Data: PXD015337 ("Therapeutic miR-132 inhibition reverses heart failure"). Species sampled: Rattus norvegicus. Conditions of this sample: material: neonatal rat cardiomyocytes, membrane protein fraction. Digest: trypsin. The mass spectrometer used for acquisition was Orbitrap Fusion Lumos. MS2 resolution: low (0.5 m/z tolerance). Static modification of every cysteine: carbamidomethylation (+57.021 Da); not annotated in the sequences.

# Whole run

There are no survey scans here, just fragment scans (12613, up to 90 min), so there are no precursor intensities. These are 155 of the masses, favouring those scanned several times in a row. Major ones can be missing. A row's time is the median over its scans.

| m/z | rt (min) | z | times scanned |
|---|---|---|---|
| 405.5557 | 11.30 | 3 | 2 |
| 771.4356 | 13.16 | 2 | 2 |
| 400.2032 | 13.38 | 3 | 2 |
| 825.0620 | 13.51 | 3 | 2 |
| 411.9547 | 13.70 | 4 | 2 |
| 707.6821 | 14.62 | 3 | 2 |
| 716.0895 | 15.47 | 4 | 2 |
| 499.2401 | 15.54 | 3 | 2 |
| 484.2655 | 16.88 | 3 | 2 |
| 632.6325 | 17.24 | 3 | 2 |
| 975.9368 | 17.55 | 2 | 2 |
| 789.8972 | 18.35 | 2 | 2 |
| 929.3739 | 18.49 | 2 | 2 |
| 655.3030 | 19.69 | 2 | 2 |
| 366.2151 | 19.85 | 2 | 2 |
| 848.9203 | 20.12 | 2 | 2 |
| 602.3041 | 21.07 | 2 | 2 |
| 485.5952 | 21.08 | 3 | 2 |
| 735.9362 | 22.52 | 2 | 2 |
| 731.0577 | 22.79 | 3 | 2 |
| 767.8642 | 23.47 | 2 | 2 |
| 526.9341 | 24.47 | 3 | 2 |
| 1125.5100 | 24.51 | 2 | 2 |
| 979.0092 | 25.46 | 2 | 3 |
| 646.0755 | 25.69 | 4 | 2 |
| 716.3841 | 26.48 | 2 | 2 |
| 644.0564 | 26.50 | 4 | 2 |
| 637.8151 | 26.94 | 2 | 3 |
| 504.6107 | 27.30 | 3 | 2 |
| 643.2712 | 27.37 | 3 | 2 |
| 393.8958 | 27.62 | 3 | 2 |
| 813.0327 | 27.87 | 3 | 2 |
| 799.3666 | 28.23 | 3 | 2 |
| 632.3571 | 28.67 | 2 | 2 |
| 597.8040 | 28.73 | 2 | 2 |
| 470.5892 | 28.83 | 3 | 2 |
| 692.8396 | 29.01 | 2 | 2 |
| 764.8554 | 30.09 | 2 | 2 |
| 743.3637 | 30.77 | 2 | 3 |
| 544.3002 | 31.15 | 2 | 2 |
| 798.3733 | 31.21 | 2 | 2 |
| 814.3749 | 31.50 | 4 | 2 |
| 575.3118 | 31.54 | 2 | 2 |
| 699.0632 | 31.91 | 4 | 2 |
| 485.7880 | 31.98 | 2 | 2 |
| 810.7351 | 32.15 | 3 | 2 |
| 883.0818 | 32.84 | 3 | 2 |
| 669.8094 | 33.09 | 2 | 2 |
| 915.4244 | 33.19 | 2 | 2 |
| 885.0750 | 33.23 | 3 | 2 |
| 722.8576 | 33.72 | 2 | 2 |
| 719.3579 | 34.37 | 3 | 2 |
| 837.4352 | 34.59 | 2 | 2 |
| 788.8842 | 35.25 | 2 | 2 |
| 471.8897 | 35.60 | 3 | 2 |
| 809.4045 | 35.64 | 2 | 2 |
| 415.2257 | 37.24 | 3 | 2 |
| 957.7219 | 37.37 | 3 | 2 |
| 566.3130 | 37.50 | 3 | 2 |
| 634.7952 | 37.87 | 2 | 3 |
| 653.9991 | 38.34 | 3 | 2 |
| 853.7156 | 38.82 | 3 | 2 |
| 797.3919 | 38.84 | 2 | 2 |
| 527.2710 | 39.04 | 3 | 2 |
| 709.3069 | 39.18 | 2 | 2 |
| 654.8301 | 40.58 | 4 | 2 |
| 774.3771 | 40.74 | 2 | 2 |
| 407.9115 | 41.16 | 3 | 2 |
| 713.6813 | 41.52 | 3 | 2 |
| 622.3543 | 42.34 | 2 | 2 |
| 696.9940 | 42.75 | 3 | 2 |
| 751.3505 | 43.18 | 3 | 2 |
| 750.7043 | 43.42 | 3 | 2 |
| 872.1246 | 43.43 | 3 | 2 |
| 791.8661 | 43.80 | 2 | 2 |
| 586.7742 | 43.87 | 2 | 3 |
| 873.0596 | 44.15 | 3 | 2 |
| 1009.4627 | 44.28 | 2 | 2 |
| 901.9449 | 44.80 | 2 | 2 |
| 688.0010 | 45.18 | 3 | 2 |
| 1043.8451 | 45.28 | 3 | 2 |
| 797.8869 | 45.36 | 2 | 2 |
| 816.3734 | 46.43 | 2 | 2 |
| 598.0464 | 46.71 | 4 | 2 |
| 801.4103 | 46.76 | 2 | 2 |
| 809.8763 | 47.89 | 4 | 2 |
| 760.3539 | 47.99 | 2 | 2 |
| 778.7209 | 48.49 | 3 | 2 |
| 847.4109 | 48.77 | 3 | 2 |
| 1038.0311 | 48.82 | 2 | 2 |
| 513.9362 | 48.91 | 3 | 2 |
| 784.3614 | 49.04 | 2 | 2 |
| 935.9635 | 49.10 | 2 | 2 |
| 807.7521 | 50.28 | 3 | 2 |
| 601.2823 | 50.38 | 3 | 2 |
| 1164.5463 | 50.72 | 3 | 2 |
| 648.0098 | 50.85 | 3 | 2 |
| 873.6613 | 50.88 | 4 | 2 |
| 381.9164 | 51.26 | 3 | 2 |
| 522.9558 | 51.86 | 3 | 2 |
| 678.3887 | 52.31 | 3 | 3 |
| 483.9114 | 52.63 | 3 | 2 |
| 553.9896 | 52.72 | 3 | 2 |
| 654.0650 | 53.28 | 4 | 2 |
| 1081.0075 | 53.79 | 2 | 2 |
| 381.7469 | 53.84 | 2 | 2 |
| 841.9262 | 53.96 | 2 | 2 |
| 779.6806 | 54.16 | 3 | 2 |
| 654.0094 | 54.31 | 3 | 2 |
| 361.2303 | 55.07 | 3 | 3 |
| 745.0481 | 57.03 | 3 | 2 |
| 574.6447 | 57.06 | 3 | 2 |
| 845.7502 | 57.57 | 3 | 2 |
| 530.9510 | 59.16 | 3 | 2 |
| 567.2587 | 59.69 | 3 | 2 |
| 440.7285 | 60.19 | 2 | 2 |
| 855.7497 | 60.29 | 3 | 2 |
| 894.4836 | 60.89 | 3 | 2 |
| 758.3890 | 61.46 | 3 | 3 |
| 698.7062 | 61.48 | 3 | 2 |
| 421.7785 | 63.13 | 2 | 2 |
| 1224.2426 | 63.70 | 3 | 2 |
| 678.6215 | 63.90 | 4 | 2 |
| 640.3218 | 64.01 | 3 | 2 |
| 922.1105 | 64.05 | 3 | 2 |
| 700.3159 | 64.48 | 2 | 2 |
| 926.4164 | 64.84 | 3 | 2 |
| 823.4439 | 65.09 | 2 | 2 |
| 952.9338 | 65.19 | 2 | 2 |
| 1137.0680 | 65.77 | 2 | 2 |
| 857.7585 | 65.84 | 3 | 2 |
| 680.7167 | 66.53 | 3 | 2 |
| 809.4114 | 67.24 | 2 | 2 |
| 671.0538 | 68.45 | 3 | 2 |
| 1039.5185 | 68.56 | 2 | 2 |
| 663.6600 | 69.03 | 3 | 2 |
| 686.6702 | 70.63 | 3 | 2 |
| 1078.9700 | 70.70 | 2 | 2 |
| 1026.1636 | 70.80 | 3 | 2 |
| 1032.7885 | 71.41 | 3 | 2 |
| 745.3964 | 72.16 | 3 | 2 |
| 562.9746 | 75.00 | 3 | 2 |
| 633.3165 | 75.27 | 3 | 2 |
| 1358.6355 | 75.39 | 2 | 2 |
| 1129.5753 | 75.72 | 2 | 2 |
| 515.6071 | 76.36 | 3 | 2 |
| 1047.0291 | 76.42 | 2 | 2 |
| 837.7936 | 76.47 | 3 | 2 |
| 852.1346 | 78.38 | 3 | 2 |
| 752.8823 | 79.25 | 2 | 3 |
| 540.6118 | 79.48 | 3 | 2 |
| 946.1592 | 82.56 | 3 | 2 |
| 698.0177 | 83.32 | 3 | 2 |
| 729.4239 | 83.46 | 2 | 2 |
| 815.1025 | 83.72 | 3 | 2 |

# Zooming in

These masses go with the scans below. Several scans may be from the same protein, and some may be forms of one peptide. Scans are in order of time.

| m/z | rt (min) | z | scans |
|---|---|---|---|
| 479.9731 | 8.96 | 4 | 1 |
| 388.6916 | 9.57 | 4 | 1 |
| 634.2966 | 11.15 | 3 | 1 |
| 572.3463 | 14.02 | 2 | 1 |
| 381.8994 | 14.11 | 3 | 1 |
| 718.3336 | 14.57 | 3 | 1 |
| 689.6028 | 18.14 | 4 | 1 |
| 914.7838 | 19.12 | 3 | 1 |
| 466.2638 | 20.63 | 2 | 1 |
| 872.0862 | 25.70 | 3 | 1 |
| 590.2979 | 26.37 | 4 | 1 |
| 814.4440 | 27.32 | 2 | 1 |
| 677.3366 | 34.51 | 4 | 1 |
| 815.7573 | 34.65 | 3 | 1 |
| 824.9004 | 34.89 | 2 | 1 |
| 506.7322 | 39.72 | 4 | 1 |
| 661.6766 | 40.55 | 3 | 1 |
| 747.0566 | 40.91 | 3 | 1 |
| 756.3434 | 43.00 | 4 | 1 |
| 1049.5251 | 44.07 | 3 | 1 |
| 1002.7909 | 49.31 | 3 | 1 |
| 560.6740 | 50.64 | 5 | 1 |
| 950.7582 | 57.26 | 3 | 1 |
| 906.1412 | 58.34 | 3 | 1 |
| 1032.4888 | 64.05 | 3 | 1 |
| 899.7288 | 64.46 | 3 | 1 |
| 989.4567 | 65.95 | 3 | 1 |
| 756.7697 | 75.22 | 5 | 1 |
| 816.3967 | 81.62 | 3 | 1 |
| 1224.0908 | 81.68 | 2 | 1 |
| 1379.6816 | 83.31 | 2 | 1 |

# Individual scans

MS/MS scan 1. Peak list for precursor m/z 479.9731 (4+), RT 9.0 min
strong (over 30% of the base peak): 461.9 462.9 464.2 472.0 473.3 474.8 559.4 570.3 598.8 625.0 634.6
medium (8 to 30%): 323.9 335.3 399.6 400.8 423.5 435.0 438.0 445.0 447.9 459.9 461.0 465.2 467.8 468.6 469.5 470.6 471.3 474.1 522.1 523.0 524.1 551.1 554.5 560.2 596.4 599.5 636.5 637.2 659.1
Peak annotations:
438.0 → y7++
559.4 → y9++
625.0 → y10++
570.3 → b4
636.5 → b10++
462.9 → b11+++
335.3 → b5++ or y8+++
Candidates, best first:
1. M[Oxidation]REHVMNEIDNNKDR (prob. 0.65)
2. MREHVM[Oxidation]NEIDNNKDR (prob. 0.25)
The site of the modification is ambiguous.

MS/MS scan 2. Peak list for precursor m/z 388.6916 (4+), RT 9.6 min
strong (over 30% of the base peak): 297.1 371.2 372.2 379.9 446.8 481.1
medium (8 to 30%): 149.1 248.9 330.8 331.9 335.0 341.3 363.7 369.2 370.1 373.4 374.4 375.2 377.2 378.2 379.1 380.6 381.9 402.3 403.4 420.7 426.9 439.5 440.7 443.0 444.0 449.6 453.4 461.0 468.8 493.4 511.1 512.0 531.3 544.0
Peak annotations:
402.3 → y3
531.3 → y4
493.4 → y8++
544.0 → y9++
443.0 → b8++
Candidates, best first:
1. GHRDTSMVHELNR (prob. 0.99)

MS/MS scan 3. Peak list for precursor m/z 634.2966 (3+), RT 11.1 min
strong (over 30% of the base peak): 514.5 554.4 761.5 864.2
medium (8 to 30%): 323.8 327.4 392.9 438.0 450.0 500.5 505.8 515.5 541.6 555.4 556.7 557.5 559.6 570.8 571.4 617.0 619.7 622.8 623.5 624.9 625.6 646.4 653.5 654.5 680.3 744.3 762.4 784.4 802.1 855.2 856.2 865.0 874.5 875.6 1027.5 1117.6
Peak annotations:
646.4 → y5
323.8 → y5++
761.5 → y6
874.5 → y7
438.0 → y7++
1117.6 → y9
559.6 → y9++
624.9 → y10++
554.4 → b4
653.5 → b5
327.4 → b5++
784.4 → b6
392.9 → b6++
1027.5 → b8
514.5 → b8++
570.8 → b9++
864.2 → b14++
450.0 → b7++ or y11+++
555.4 → b4 isotope
654.5 → b5 isotope
762.4 → y6 isotope
875.6 → y7 isotope
Candidates, best first:
1. MREHVMNEIDNNKDR (prob. 0.99)

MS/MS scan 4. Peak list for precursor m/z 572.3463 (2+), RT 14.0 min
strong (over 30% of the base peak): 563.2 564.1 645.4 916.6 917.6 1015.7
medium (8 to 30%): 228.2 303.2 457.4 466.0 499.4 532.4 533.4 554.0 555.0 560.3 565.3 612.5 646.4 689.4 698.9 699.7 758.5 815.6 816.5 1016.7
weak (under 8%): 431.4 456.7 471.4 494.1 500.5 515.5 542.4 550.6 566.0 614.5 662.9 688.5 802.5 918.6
Peak annotations:
303.2 → y3
431.4 → y4
532.4 → y5
645.4 → y6
758.5 → y7
815.6 → y8
916.6 → y9
1015.7 → y10
228.2 → b2
499.4 → b5
612.5 → b6
515.5 → y5-NH3
471.4 → a5
563.2 → precursor-H2O++
500.5 → b5 isotope
533.4 → y5 isotope
646.4 → y6 isotope
816.5 → y8 isotope
917.6 → y9 isotope
1016.7 → y10 isotope
Candidates, best first:
1. KVTGIITQGAR (prob. 0.99)

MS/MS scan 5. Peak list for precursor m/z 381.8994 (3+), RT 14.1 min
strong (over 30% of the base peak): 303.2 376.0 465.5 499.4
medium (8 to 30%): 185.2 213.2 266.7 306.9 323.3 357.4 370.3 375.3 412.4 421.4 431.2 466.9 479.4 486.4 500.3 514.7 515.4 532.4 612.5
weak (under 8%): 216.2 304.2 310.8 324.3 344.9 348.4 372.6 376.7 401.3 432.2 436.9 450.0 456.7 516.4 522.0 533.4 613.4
Same neutral mass as scan 4, at another charge and at about the same time. Shared peaks include that scan's b5, b6, y3, y4 and y5.
Peak annotations:
303.2 → y3
431.2 → y4
216.2 → y4++
532.4 → y5
266.7 → y5++
323.3 → y6++
499.4 → b5
612.5 → b6
306.9 → b6++
357.4 → b7++
421.4 → b8++
412.4 → b8-H2O++
376.0 → precursor-H2O+++
432.2 → y4 isotope
500.3 → b5 isotope
533.4 → y5 isotope
613.4 → b6 isotope
Candidates, best first:
1. KVTGIITQGAR (prob. 0.99)

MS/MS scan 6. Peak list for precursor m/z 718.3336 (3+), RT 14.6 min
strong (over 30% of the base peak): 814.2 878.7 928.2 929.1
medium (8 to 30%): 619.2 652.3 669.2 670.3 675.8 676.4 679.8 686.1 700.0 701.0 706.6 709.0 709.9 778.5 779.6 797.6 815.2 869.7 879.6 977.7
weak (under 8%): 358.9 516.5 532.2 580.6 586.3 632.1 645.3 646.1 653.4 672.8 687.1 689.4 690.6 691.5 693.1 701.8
Peak annotations:
358.9 → y7++
516.5 → y10++
645.3 → y12++
778.5 → y14++
814.2 → y15++
878.7 → y16++
928.2 → y17++
619.2 → y17+++
977.7 → y18++
652.3 → y18+++
675.8 → y19+++
Candidates, best first:
1. GAAVVEAEHEEGEEGREAAGR (prob. 0.90)

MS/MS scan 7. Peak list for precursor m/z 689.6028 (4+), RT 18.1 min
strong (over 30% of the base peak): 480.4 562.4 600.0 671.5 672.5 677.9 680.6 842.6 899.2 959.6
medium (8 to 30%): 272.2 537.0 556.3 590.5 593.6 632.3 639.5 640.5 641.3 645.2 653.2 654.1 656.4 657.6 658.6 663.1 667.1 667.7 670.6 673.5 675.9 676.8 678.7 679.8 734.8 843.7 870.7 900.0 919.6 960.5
Peak annotations:
959.6 → y9
480.4 → y9++
537.0 → y10++
680.6 → y13++
734.8 → b13++
842.6 → b15++
562.4 → b15+++
899.2 → b16++
600.0 → b16+++
645.2 → y6-H2O or y12++
960.5 → y9 isotope
Candidates, best first:
1. KRPETRPSSDLEASELPAQQETASK (prob. 0.90)

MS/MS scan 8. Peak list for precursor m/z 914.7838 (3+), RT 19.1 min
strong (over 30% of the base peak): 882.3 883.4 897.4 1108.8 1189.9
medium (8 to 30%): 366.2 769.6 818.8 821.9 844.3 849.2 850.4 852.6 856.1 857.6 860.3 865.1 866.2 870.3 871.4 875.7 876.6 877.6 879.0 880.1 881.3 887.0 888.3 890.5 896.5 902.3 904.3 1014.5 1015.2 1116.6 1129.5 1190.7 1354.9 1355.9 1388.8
Peak annotations:
1014.5 → y10
1354.9 → y14
1129.5 → b11
1388.8 → b14
865.1 → b18++
1015.2 → b21++
881.3 → b9-H2O
882.3 → b9-NH3
856.1 → b18-H2O++
866.2 → b27+++ or y27-H2O+++
1355.9 → y14 isotope
Candidates, best first:
1. KAASQQDAVTEGAMPAATGKDQPPSTGK (prob. 0.60)
2. something else (prob. 0.40)

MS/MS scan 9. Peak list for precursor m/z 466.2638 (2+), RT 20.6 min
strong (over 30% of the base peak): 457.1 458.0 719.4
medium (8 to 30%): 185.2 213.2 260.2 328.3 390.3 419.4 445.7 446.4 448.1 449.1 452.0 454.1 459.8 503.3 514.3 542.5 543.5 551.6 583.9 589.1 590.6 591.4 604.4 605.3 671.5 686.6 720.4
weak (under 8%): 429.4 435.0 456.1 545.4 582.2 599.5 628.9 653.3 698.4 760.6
Peak annotations:
390.3 → y3
503.3 → y4
604.4 → y5
719.4 → y6
213.2 → b2
328.3 → b3
429.4 → b4
542.5 → b5
185.2 → a2
457.1 → precursor-H2O++
543.5 → b5 isotope
720.4 → y6 isotope
Candidates, best first:
1. LVDTLSQR (prob. 0.98)

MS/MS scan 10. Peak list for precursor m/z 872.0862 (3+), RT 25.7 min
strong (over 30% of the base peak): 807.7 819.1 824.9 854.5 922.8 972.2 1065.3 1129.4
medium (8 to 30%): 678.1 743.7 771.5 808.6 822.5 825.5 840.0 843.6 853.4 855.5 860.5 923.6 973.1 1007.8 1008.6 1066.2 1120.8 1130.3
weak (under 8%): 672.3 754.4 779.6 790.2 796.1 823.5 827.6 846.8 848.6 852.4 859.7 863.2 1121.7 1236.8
Peak annotations:
678.1 → y14++
743.7 → y15++
807.7 → y17++
922.8 → y19++
972.2 → y20++
1007.8 → y21++
1065.3 → y22++
1236.8 → y25++
824.9 → y25+++
848.6 → y26+++
672.3 → b7
771.5 → b8
754.4 → b8-NH3
854.5 → b9-H2O
1129.4 → y23++ or b12
855.5 → b9-H2O isotope
Candidates, best first:
1. AASQQDAVTEGAMPAATGKDQPPSTGK (prob. 0.90)

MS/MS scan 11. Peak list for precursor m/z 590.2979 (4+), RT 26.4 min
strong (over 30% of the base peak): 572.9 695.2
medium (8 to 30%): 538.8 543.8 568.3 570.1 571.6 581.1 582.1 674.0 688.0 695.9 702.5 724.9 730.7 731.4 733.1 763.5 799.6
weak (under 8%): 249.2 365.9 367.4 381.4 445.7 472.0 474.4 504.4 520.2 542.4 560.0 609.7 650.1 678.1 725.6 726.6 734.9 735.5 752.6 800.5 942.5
Peak annotations:
730.7 → y6
365.9 → y6++
543.8 → b14+++
581.1 → b6-H2O
731.4 → a7
Candidates, best first:
1. GVDPETCMIVFKNHWAQVVK (prob. 0.80)
2. something else (prob. 0.20)

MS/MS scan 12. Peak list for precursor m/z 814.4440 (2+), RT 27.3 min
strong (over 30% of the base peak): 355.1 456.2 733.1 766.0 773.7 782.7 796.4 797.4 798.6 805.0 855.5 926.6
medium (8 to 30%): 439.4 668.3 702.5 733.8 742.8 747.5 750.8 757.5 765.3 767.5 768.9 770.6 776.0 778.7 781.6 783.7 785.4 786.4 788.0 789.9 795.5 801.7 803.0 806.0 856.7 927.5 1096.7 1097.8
Peak annotations:
855.5 → y9
926.6 → y10
1096.7 → y12
750.8 → y15++
702.5 → b6
773.7 → b7
805.0 → precursor-H2O++
856.7 → y9 isotope
927.5 → y10 isotope
1097.8 → y12 isotope
Candidates, best first:
1. KFQQGIAPSGPAGELK (prob. 0.90)

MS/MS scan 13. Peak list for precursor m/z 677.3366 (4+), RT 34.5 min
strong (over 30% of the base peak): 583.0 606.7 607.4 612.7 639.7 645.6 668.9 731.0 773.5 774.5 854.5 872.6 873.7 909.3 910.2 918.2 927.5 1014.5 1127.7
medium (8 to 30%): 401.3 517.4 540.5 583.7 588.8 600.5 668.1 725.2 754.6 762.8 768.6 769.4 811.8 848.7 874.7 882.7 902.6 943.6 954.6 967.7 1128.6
Peak annotations:
517.4 → y4
773.5 → y6
872.6 → y7
943.6 → y8
600.5 → y10++
754.6 → b12++
882.7 → b14++
588.8 → b14+++
918.2 → b15++
612.7 → b15+++
967.7 → b16++
768.6 → b19+++
811.8 → b20+++
645.6 → y5 or b16+++
774.5 → y6 isotope
Candidates, best first:
1. QHDHLEAQKQEYQQAVQQLEQK (prob. 0.90)

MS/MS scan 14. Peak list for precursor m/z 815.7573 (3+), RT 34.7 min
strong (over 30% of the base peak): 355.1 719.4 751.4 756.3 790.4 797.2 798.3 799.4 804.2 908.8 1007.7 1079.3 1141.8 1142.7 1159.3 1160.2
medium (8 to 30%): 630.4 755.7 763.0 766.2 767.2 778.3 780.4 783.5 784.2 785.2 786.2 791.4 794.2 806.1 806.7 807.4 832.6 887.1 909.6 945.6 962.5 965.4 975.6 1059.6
Peak annotations:
719.4 → y6
832.6 → y7
945.6 → y8
1141.8 → y10
908.8 → y16++
965.4 → y17++
1079.3 → y19++
1159.3 → y20++
630.4 → b5
790.4 → b6
975.6 → b8
807.4 → b14++
1142.7 → y10 isotope
Candidates, best first:
1. KCEVLCGQSNKPVILTVEQSR (prob. 0.99)

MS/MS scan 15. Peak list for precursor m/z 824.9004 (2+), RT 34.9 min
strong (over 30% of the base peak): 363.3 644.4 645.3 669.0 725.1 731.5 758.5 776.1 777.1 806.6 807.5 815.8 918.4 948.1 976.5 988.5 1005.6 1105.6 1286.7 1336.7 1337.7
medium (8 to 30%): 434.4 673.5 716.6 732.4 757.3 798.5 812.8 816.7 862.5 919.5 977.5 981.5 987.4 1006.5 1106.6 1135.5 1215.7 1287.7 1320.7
Peak annotations:
363.3 → y3
434.4 → y4
644.4 → y6
731.5 → y7
862.5 → y8
976.5 → y9
1105.6 → y10
1320.7 → y12
725.1 → y13++
673.5 → b6
918.4 → b8
1005.6 → b9
1215.7 → b11
1286.7 → b12
988.5 → b9-NH3
815.8 → precursor-H2O++
645.3 → y6 isotope
732.4 → y7 isotope
919.5 → b8 isotope
977.5 → y9 isotope
1006.5 → b9 isotope
1106.6 → y10 isotope
1287.7 → b12 isotope
Candidates, best first:
1. SLQSQENMSPLASTR (prob. 0.99)

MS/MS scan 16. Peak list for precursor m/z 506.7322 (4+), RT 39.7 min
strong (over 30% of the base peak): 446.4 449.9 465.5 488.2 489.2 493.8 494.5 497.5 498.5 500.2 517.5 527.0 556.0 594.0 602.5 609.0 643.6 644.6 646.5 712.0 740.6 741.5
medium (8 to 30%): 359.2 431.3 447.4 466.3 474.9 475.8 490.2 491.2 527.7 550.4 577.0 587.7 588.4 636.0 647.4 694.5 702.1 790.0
Peak annotations:
359.2 → y3
446.4 → y4
602.5 → y6
517.5 → y13+++
646.5 → b10++
712.0 → b11++
740.6 → b12++
790.0 → b13++
431.3 → b7++ or b10+++
447.4 → y4 isotope
Candidates, best first:
1. TCRGDRDDEWMGVSLAR (prob. 0.99)

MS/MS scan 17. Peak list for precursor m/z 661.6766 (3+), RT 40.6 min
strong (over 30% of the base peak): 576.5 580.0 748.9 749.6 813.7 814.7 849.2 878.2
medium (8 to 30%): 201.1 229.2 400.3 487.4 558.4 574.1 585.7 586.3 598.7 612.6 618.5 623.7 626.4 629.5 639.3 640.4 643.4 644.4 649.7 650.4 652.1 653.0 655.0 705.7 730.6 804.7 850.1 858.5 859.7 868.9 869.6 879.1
Peak annotations:
400.3 → y3
487.4 → y4
813.7 → y8
640.4 → y13++
585.7 → b11++
629.5 → b12++
748.9 → b15++
814.7 → y8 isotope
Candidates, best first:
1. EPGCLFAVPAQSAAPSRPK (prob. 0.65)
2. something else (prob. 0.35)

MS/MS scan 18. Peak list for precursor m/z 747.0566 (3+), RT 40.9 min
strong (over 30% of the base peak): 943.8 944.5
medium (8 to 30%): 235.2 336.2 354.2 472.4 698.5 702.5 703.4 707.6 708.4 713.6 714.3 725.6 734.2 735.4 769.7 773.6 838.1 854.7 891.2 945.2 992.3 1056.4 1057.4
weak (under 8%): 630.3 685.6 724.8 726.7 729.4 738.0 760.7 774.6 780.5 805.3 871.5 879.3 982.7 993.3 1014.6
Compared with scan 12, this peptide measures about 611.27 Da heavier. The peaks in common include that scan's b6 and b7. Shifted by that mass, divided by the ion's charge: scan 12's y15++ to 1056.4 (y20++ here).
Peak annotations:
354.2 → y3
630.3 → y5
871.5 → y7
734.2 → y14++
769.7 → y15++
854.7 → y17++
1056.4 → y20++
702.5 → b6
773.6 → b7
1014.6 → b10
805.3 → b16++
879.3 → b17++
943.8 → b18++
992.3 → b19++
707.6 → b20+++
336.2 → y3-H2O
760.7 → y15-H2O++
774.6 → b7 isotope
Candidates, best first:
1. KFQQGIAPSGPAGELKFEPHT (prob. 0.99)

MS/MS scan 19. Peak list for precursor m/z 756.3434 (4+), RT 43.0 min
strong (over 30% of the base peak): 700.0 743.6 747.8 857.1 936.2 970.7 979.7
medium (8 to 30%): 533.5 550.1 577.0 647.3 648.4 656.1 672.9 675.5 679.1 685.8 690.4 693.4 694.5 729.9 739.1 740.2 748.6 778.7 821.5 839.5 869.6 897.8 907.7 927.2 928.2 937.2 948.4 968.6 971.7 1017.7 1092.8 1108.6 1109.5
Peak annotations:
690.4 → y6
857.1 → y15++
907.7 → y16++
936.2 → y17++
979.7 → y18++
693.4 → b5
821.5 → b6
533.5 → b8++
577.0 → b9++
656.1 → b11++
1017.7 → b17++
Candidates, best first:
1. RFEFIQDESGTGDKEFM[Oxidation]GNQDNNSLK (prob. 0.90)

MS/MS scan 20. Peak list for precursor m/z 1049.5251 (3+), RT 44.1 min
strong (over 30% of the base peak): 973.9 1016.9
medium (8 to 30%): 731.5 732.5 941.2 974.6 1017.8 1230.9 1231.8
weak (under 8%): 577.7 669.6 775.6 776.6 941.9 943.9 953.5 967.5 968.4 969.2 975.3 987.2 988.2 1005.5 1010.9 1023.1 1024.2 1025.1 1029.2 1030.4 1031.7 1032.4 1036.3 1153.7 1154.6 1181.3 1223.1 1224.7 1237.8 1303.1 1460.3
Peak annotations:
1224.7 → b15
1016.9 → b27++
732.5 → a9
Candidates, best first:
1. M[Oxidation]AAAAALSGAGAPPAGGGAGGGGSPPGGWAVARLEGR (prob. 0.35)
2. MAAAAALSGAGAPPAGGGAGGGGSPP[Oxidation]GGWAVARLEGR (prob. 0.10)
3. something else (prob. 0.55)
The site of the modification is ambiguous.

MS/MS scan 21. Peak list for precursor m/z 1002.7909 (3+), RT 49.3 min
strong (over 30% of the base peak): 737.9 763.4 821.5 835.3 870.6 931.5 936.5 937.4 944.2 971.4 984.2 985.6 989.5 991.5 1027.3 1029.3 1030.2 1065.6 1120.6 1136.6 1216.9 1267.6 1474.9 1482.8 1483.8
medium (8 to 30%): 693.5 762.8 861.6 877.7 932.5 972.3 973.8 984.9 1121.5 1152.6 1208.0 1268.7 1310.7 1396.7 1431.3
Compared with scan 19, the neutral mass is about 15.99 Da lighter. Shared peaks include that scan's b5 and b6. Shifted by that mass, divided by the ion's charge: that scan's y18++ to 971.4.
Peak annotations:
932.5 → y8
989.5 → y9
1120.6 → y10
1267.6 → y11
1396.7 → y12
762.8 → y13++
971.4 → y18++
693.5 → b5
821.5 → b6
936.5 → b7
1065.6 → b8
1152.6 → b9
1310.7 → b11
1482.8 → b13
870.6 → b15++
944.2 → b16++
1216.9 → b21++
861.6 → b15-H2O++
1208.0 → b21-H2O++ or b21-NH3++
937.4 → b7 isotope
1121.5 → y10 isotope
1268.7 → y11 isotope
1483.8 → b13 isotope
Candidates, best first:
1. RFEFIQDESGTGDKEFMGNQDNNSLK (prob. 0.99)

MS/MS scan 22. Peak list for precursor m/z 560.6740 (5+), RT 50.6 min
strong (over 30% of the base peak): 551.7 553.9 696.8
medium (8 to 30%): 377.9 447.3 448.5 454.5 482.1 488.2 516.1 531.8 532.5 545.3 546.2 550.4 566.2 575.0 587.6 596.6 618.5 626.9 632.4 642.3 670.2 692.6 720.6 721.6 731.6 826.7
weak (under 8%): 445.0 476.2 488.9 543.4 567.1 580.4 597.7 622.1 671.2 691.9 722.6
Peak annotations:
670.2 → y11++
720.6 → y12++
826.7 → y14++
551.7 → y14+++
575.0 → b9++
731.6 → b12++
488.2 → b12+++ or y8++
Candidates, best first:
1. QFEHLNHQNPDTFESKDLDMLIK (prob. 0.90)

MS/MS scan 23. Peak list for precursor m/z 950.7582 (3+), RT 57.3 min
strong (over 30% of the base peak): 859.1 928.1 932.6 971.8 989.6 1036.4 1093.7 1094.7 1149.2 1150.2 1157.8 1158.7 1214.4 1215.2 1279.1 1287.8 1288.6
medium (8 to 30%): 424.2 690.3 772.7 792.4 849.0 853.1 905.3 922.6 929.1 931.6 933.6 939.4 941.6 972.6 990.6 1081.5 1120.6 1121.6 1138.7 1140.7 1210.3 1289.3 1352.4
Compared with scan 21, this peptide measures about 156.10 Da lighter. Recurring here: scan 21's y8, y9, y10 and y18++. Shifted by that mass, divided by the ion's charge: scan 21's b15++ to 792.4 (b14++ here), b21++ to 1138.7 (b20++ here).
Peak annotations:
690.3 → y6
932.6 → y8
989.6 → y9
1120.6 → y10
849.0 → y15++
928.1 → y17++
971.8 → y18++
1036.4 → y19++
1093.7 → y20++
1157.8 → y21++
1214.4 → y22++
1287.8 → y23++
859.1 → y23+++
1352.4 → y24++
424.2 → b3
792.4 → b14++
931.6 → b16++
1138.7 → b20++
922.6 → b16-H2O++
933.6 → y8 isotope
990.6 → y9 isotope
1121.6 → y10 isotope
Candidates, best first:
1. FEFIQDESGTGDKEFMGNQDNNSLK (prob. 0.99)

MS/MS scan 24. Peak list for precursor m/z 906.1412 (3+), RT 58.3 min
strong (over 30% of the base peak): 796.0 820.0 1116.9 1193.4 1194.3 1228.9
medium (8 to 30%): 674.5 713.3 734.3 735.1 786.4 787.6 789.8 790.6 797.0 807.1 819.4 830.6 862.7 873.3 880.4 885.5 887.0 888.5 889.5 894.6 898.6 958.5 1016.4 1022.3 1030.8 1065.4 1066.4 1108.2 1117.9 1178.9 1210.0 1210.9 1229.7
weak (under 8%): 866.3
Peak annotations:
674.5 → y6
888.5 → y8
866.3 → y15++
1030.8 → y18++
1066.4 → y19++
1116.9 → y20++
1210.0 → y21++
807.1 → y21+++
Candidates, best first:
1. INAWTAQSNSAKEWLQVDLGTQKK (prob. 0.90)

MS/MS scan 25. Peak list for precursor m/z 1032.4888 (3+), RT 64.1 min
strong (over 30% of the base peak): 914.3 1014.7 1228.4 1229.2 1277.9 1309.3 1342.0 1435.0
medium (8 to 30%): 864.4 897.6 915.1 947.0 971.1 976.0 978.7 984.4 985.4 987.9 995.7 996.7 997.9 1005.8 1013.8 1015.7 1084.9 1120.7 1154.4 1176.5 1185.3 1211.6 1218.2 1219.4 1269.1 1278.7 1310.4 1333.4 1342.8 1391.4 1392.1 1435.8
Peak annotations:
914.3 → y17++
971.1 → y18++
1084.9 → y20++
1228.4 → y23++
1277.9 → y24++
1342.0 → y25++
1391.4 → y26++
1435.0 → y27++
984.4 → b19++
Candidates, best first:
1. NLSVQVSEANLIGSTTSEHWGDDEGPQPK (prob. 0.90)

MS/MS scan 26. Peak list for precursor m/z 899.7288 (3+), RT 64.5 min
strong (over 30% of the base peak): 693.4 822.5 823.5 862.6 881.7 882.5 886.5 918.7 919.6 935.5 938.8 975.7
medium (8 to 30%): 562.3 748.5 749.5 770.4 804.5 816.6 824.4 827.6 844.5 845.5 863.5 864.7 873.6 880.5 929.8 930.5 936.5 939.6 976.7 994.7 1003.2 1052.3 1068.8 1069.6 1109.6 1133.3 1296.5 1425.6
Peak annotations:
562.3 → y4
693.4 → y5
822.5 → y6
935.5 → y7
1296.5 → y10
1425.6 → y11
918.7 → y15++
975.7 → y16++
748.5 → b6
862.6 → b7
816.6 → b14++
938.8 → b16++
1003.2 → b17++
1068.8 → b18++
1133.3 → b19++
804.5 → y6-H2O
844.5 → b7-H2O
749.5 → b6 isotope
823.5 → y6 isotope
863.5 → b7 isotope
936.5 → y7 isotope
Candidates, best first:
1. ELDKVYNPQNAEDDMIEMEEER (prob. 0.90)

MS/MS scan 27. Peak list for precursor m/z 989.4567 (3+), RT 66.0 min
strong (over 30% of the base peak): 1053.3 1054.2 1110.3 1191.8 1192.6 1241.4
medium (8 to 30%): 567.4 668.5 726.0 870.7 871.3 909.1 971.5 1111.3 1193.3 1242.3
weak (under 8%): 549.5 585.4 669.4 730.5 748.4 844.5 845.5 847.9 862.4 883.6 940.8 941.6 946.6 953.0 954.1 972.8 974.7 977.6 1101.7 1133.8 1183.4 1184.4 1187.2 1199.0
Against scan 26, the neutral mass is about 269.18 Da heavier. The peaks in common include scan 26's b6 and b7. Moved by the same mass, divided by the ion's charge: that scan's y15++ to 1053.3 (y17++ here), y16++ to 1110.3 (y18++ here).
Peak annotations:
668.5 → y10++
726.0 → y11++
847.9 → y13++
883.6 → y14++
1053.3 → y17++
1110.3 → y18++
1191.8 → y19++
1241.4 → y20++
870.7 → y21+++
909.1 → y22+++
585.4 → b5
748.4 → b6
862.4 → b7
567.4 → b5-H2O
730.5 → b6-H2O
844.5 → b7-H2O
845.5 → b7-NH3
Candidates, best first:
1. ELDKVYNPQNAEDDMIEMEEERLR (prob. 0.90)

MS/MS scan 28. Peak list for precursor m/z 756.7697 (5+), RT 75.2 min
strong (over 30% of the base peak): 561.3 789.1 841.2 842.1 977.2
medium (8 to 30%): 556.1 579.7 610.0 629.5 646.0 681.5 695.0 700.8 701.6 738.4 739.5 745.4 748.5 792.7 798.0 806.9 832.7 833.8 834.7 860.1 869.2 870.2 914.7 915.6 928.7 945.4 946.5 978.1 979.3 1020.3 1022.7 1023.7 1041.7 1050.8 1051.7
Peak annotations:
629.5 → y6
928.7 → y10
841.2 → y17++
561.3 → y17+++
914.7 → y18++
1022.7 → y20++
798.0 → b13++
977.2 → b17++
1050.8 → b18++
Candidates, best first:
1. FFSDRETFHDIAQAASEFPGAQHYVGGNAALIGQK (prob. 0.90)

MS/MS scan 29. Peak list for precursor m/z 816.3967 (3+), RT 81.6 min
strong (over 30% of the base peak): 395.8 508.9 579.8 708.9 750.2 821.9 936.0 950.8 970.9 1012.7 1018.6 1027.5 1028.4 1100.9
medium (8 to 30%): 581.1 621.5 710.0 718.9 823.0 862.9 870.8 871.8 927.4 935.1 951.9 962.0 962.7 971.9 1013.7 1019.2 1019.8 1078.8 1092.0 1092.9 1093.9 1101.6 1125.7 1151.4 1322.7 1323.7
Peak annotations:
579.8 → y5
708.9 → y6
821.9 → y7
950.8 → y8
1078.8 → y9
1322.7 → y11
1012.7 → b9
1125.7 → b10
870.8 → b15++
970.9 → b17++
1027.5 → b18++
1100.9 → b19++
1151.4 → b20++
1092.0 → b19-H2O++
935.1 → b16++ or y16++
710.0 → y6 isotope
823.0 → y7 isotope
951.9 → y8 isotope
1013.7 → b9 isotope
1323.7 → y11 isotope
Candidates, best first:
1. LHDVNNDGFLDEQELEALFTK (prob. 0.99)

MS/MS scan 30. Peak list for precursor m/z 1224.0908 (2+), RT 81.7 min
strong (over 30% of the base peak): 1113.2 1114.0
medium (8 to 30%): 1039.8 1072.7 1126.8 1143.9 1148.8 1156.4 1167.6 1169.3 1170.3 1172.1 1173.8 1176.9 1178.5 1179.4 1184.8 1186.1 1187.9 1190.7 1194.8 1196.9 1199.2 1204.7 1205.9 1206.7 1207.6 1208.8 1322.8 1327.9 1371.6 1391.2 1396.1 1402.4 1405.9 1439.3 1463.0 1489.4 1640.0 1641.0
Peak annotations:
1207.6 → y10
1322.8 → y11
1640.0 → y14
1167.6 → y20++
1190.7 → y10-NH3
1208.8 → y10 isotope
1641.0 → y14 isotope
Candidates, best first:
1. LHDVNNDGFLDEQELEALFTK (prob. 0.60)
2. something else (prob. 0.40)

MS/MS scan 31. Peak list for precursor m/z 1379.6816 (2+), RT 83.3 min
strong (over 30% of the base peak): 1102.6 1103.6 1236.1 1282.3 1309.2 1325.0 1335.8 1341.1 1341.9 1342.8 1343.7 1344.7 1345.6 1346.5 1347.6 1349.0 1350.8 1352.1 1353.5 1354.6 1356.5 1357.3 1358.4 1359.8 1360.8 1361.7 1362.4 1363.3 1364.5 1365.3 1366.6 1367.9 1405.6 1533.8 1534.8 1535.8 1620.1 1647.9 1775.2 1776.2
Peak annotations:
1102.6 → y9
1533.8 → y14
1103.6 → y9 isotope
1534.8 → y14 isotope
Candidates, best first:
1. LGLEGGAIADSQISASSVYMGFMGLQR (prob. 0.60)
2. something else (prob. 0.40)

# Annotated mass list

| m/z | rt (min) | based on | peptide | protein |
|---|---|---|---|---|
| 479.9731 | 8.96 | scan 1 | M[Oxidation]REHVMNEIDNNKDR (site uncertain) | Nucb2 |
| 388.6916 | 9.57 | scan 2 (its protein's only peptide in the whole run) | GHRDTSMVHELNR | Sec61, alpha subunit 2 (S. cerevisiae) (Predicted) (A6JLY0) (rests on one peptide) |
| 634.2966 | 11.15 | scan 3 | MREHVMNEIDNNKDR | Nucb2 |
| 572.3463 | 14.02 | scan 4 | KVTGIITQGAR | Mfge8 |
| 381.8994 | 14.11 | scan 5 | KVTGIITQGAR | Mfge8 |
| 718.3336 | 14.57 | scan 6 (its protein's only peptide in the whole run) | GAAVVEAEHEEGEEGREAAGR | Piezo1 (rests on one peptide) |
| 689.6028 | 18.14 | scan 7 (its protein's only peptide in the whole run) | KRPETRPSSDLEASELPAQQETASK | Fam114a2 (rests on one peptide) |
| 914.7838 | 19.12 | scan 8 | KAASQQDAVTEGAMPAATGKDQPPSTGK (uncertain) | Mybbp1a, if the peptide is right |
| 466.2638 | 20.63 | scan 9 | LVDTLSQR | Septin9 |
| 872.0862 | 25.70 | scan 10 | AASQQDAVTEGAMPAATGKDQPPSTGK | Mybbp1a |
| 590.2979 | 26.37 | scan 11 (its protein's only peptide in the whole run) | GVDPETCMIVFKNHWAQVVK (uncertain) | Fhip1a, if the peptide is right (rests on one peptide) |
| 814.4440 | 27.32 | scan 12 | KFQQGIAPSGPAGELK | Nucb2 |
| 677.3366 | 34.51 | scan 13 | QHDHLEAQKQEYQQAVQQLEQK | Nucb2 |
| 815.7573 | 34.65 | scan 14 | KCEVLCGQSNKPVILTVEQSR | Tm9sf4 |
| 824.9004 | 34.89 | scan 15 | SLQSQENMSPLASTR | Endod1 |
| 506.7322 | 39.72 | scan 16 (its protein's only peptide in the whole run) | TCRGDRDDEWMGVSLAR | Itga9 (rests on one peptide) |
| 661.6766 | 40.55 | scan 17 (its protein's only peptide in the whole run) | EPGCLFAVPAQSAAPSRPK (uncertain) | Adam11, if the peptide is right (rests on one peptide) |
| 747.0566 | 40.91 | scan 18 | KFQQGIAPSGPAGELKFEPHT | Nucb2 |
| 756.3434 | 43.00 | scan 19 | RFEFIQDESGTGDKEFM[Oxidation]GNQDNNSLK | Mfge8 |
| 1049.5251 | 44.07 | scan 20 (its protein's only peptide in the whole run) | M[Oxidation]AAAAALSGAGAPPAGGGAGGGGSPPGGWAVARLEGR (only a guess) | Fn3krp, if the peptide is right (rests on one peptide) |
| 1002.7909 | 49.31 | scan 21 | RFEFIQDESGTGDKEFMGNQDNNSLK | Mfge8 |
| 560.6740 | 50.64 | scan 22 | QFEHLNHQNPDTFESKDLDMLIK | Nucb2 |
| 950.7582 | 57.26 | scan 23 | FEFIQDESGTGDKEFMGNQDNNSLK | Mfge8 |
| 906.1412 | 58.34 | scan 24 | INAWTAQSNSAKEWLQVDLGTQKK | Mfge8 |
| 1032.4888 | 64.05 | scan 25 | NLSVQVSEANLIGSTTSEHWGDDEGPQPK | Notch2 |
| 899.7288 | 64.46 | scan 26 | ELDKVYNPQNAEDDMIEMEEER | Nucb2 |
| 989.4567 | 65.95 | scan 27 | ELDKVYNPQNAEDDMIEMEEERLR | Nucb2 |
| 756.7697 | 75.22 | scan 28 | FFSDRETFHDIAQAASEFPGAQHYVGGNAALIGQK | Adpgk |
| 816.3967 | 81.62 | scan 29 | LHDVNNDGFLDEQELEALFTK | Nucb2 |
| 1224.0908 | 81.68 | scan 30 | LHDVNNDGFLDEQELEALFTK (uncertain) | Nucb2, if the peptide is right |
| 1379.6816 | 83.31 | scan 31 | LGLEGGAIADSQISASSVYMGFMGLQR (uncertain) | Mfge8, if the peptide is right |

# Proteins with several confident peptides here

- Scans 1, 3, 12, 13, 18, 22, 26, 27 and 29: 8 peptides of Nucleobindin-2 (Nucb2, Q9JI85). These scans cover residues 138-160, 252-311 and 378-420 of its 420 residues. Scan 30 may belong here too.
- Scans 4, 5, 19, 21, 23 and 24: 4 peptides of Lactadherin (Mfge8, P70490). These scans cover residues 209-234 and 317-350 of its 427 residues. Scan 31 may belong here too.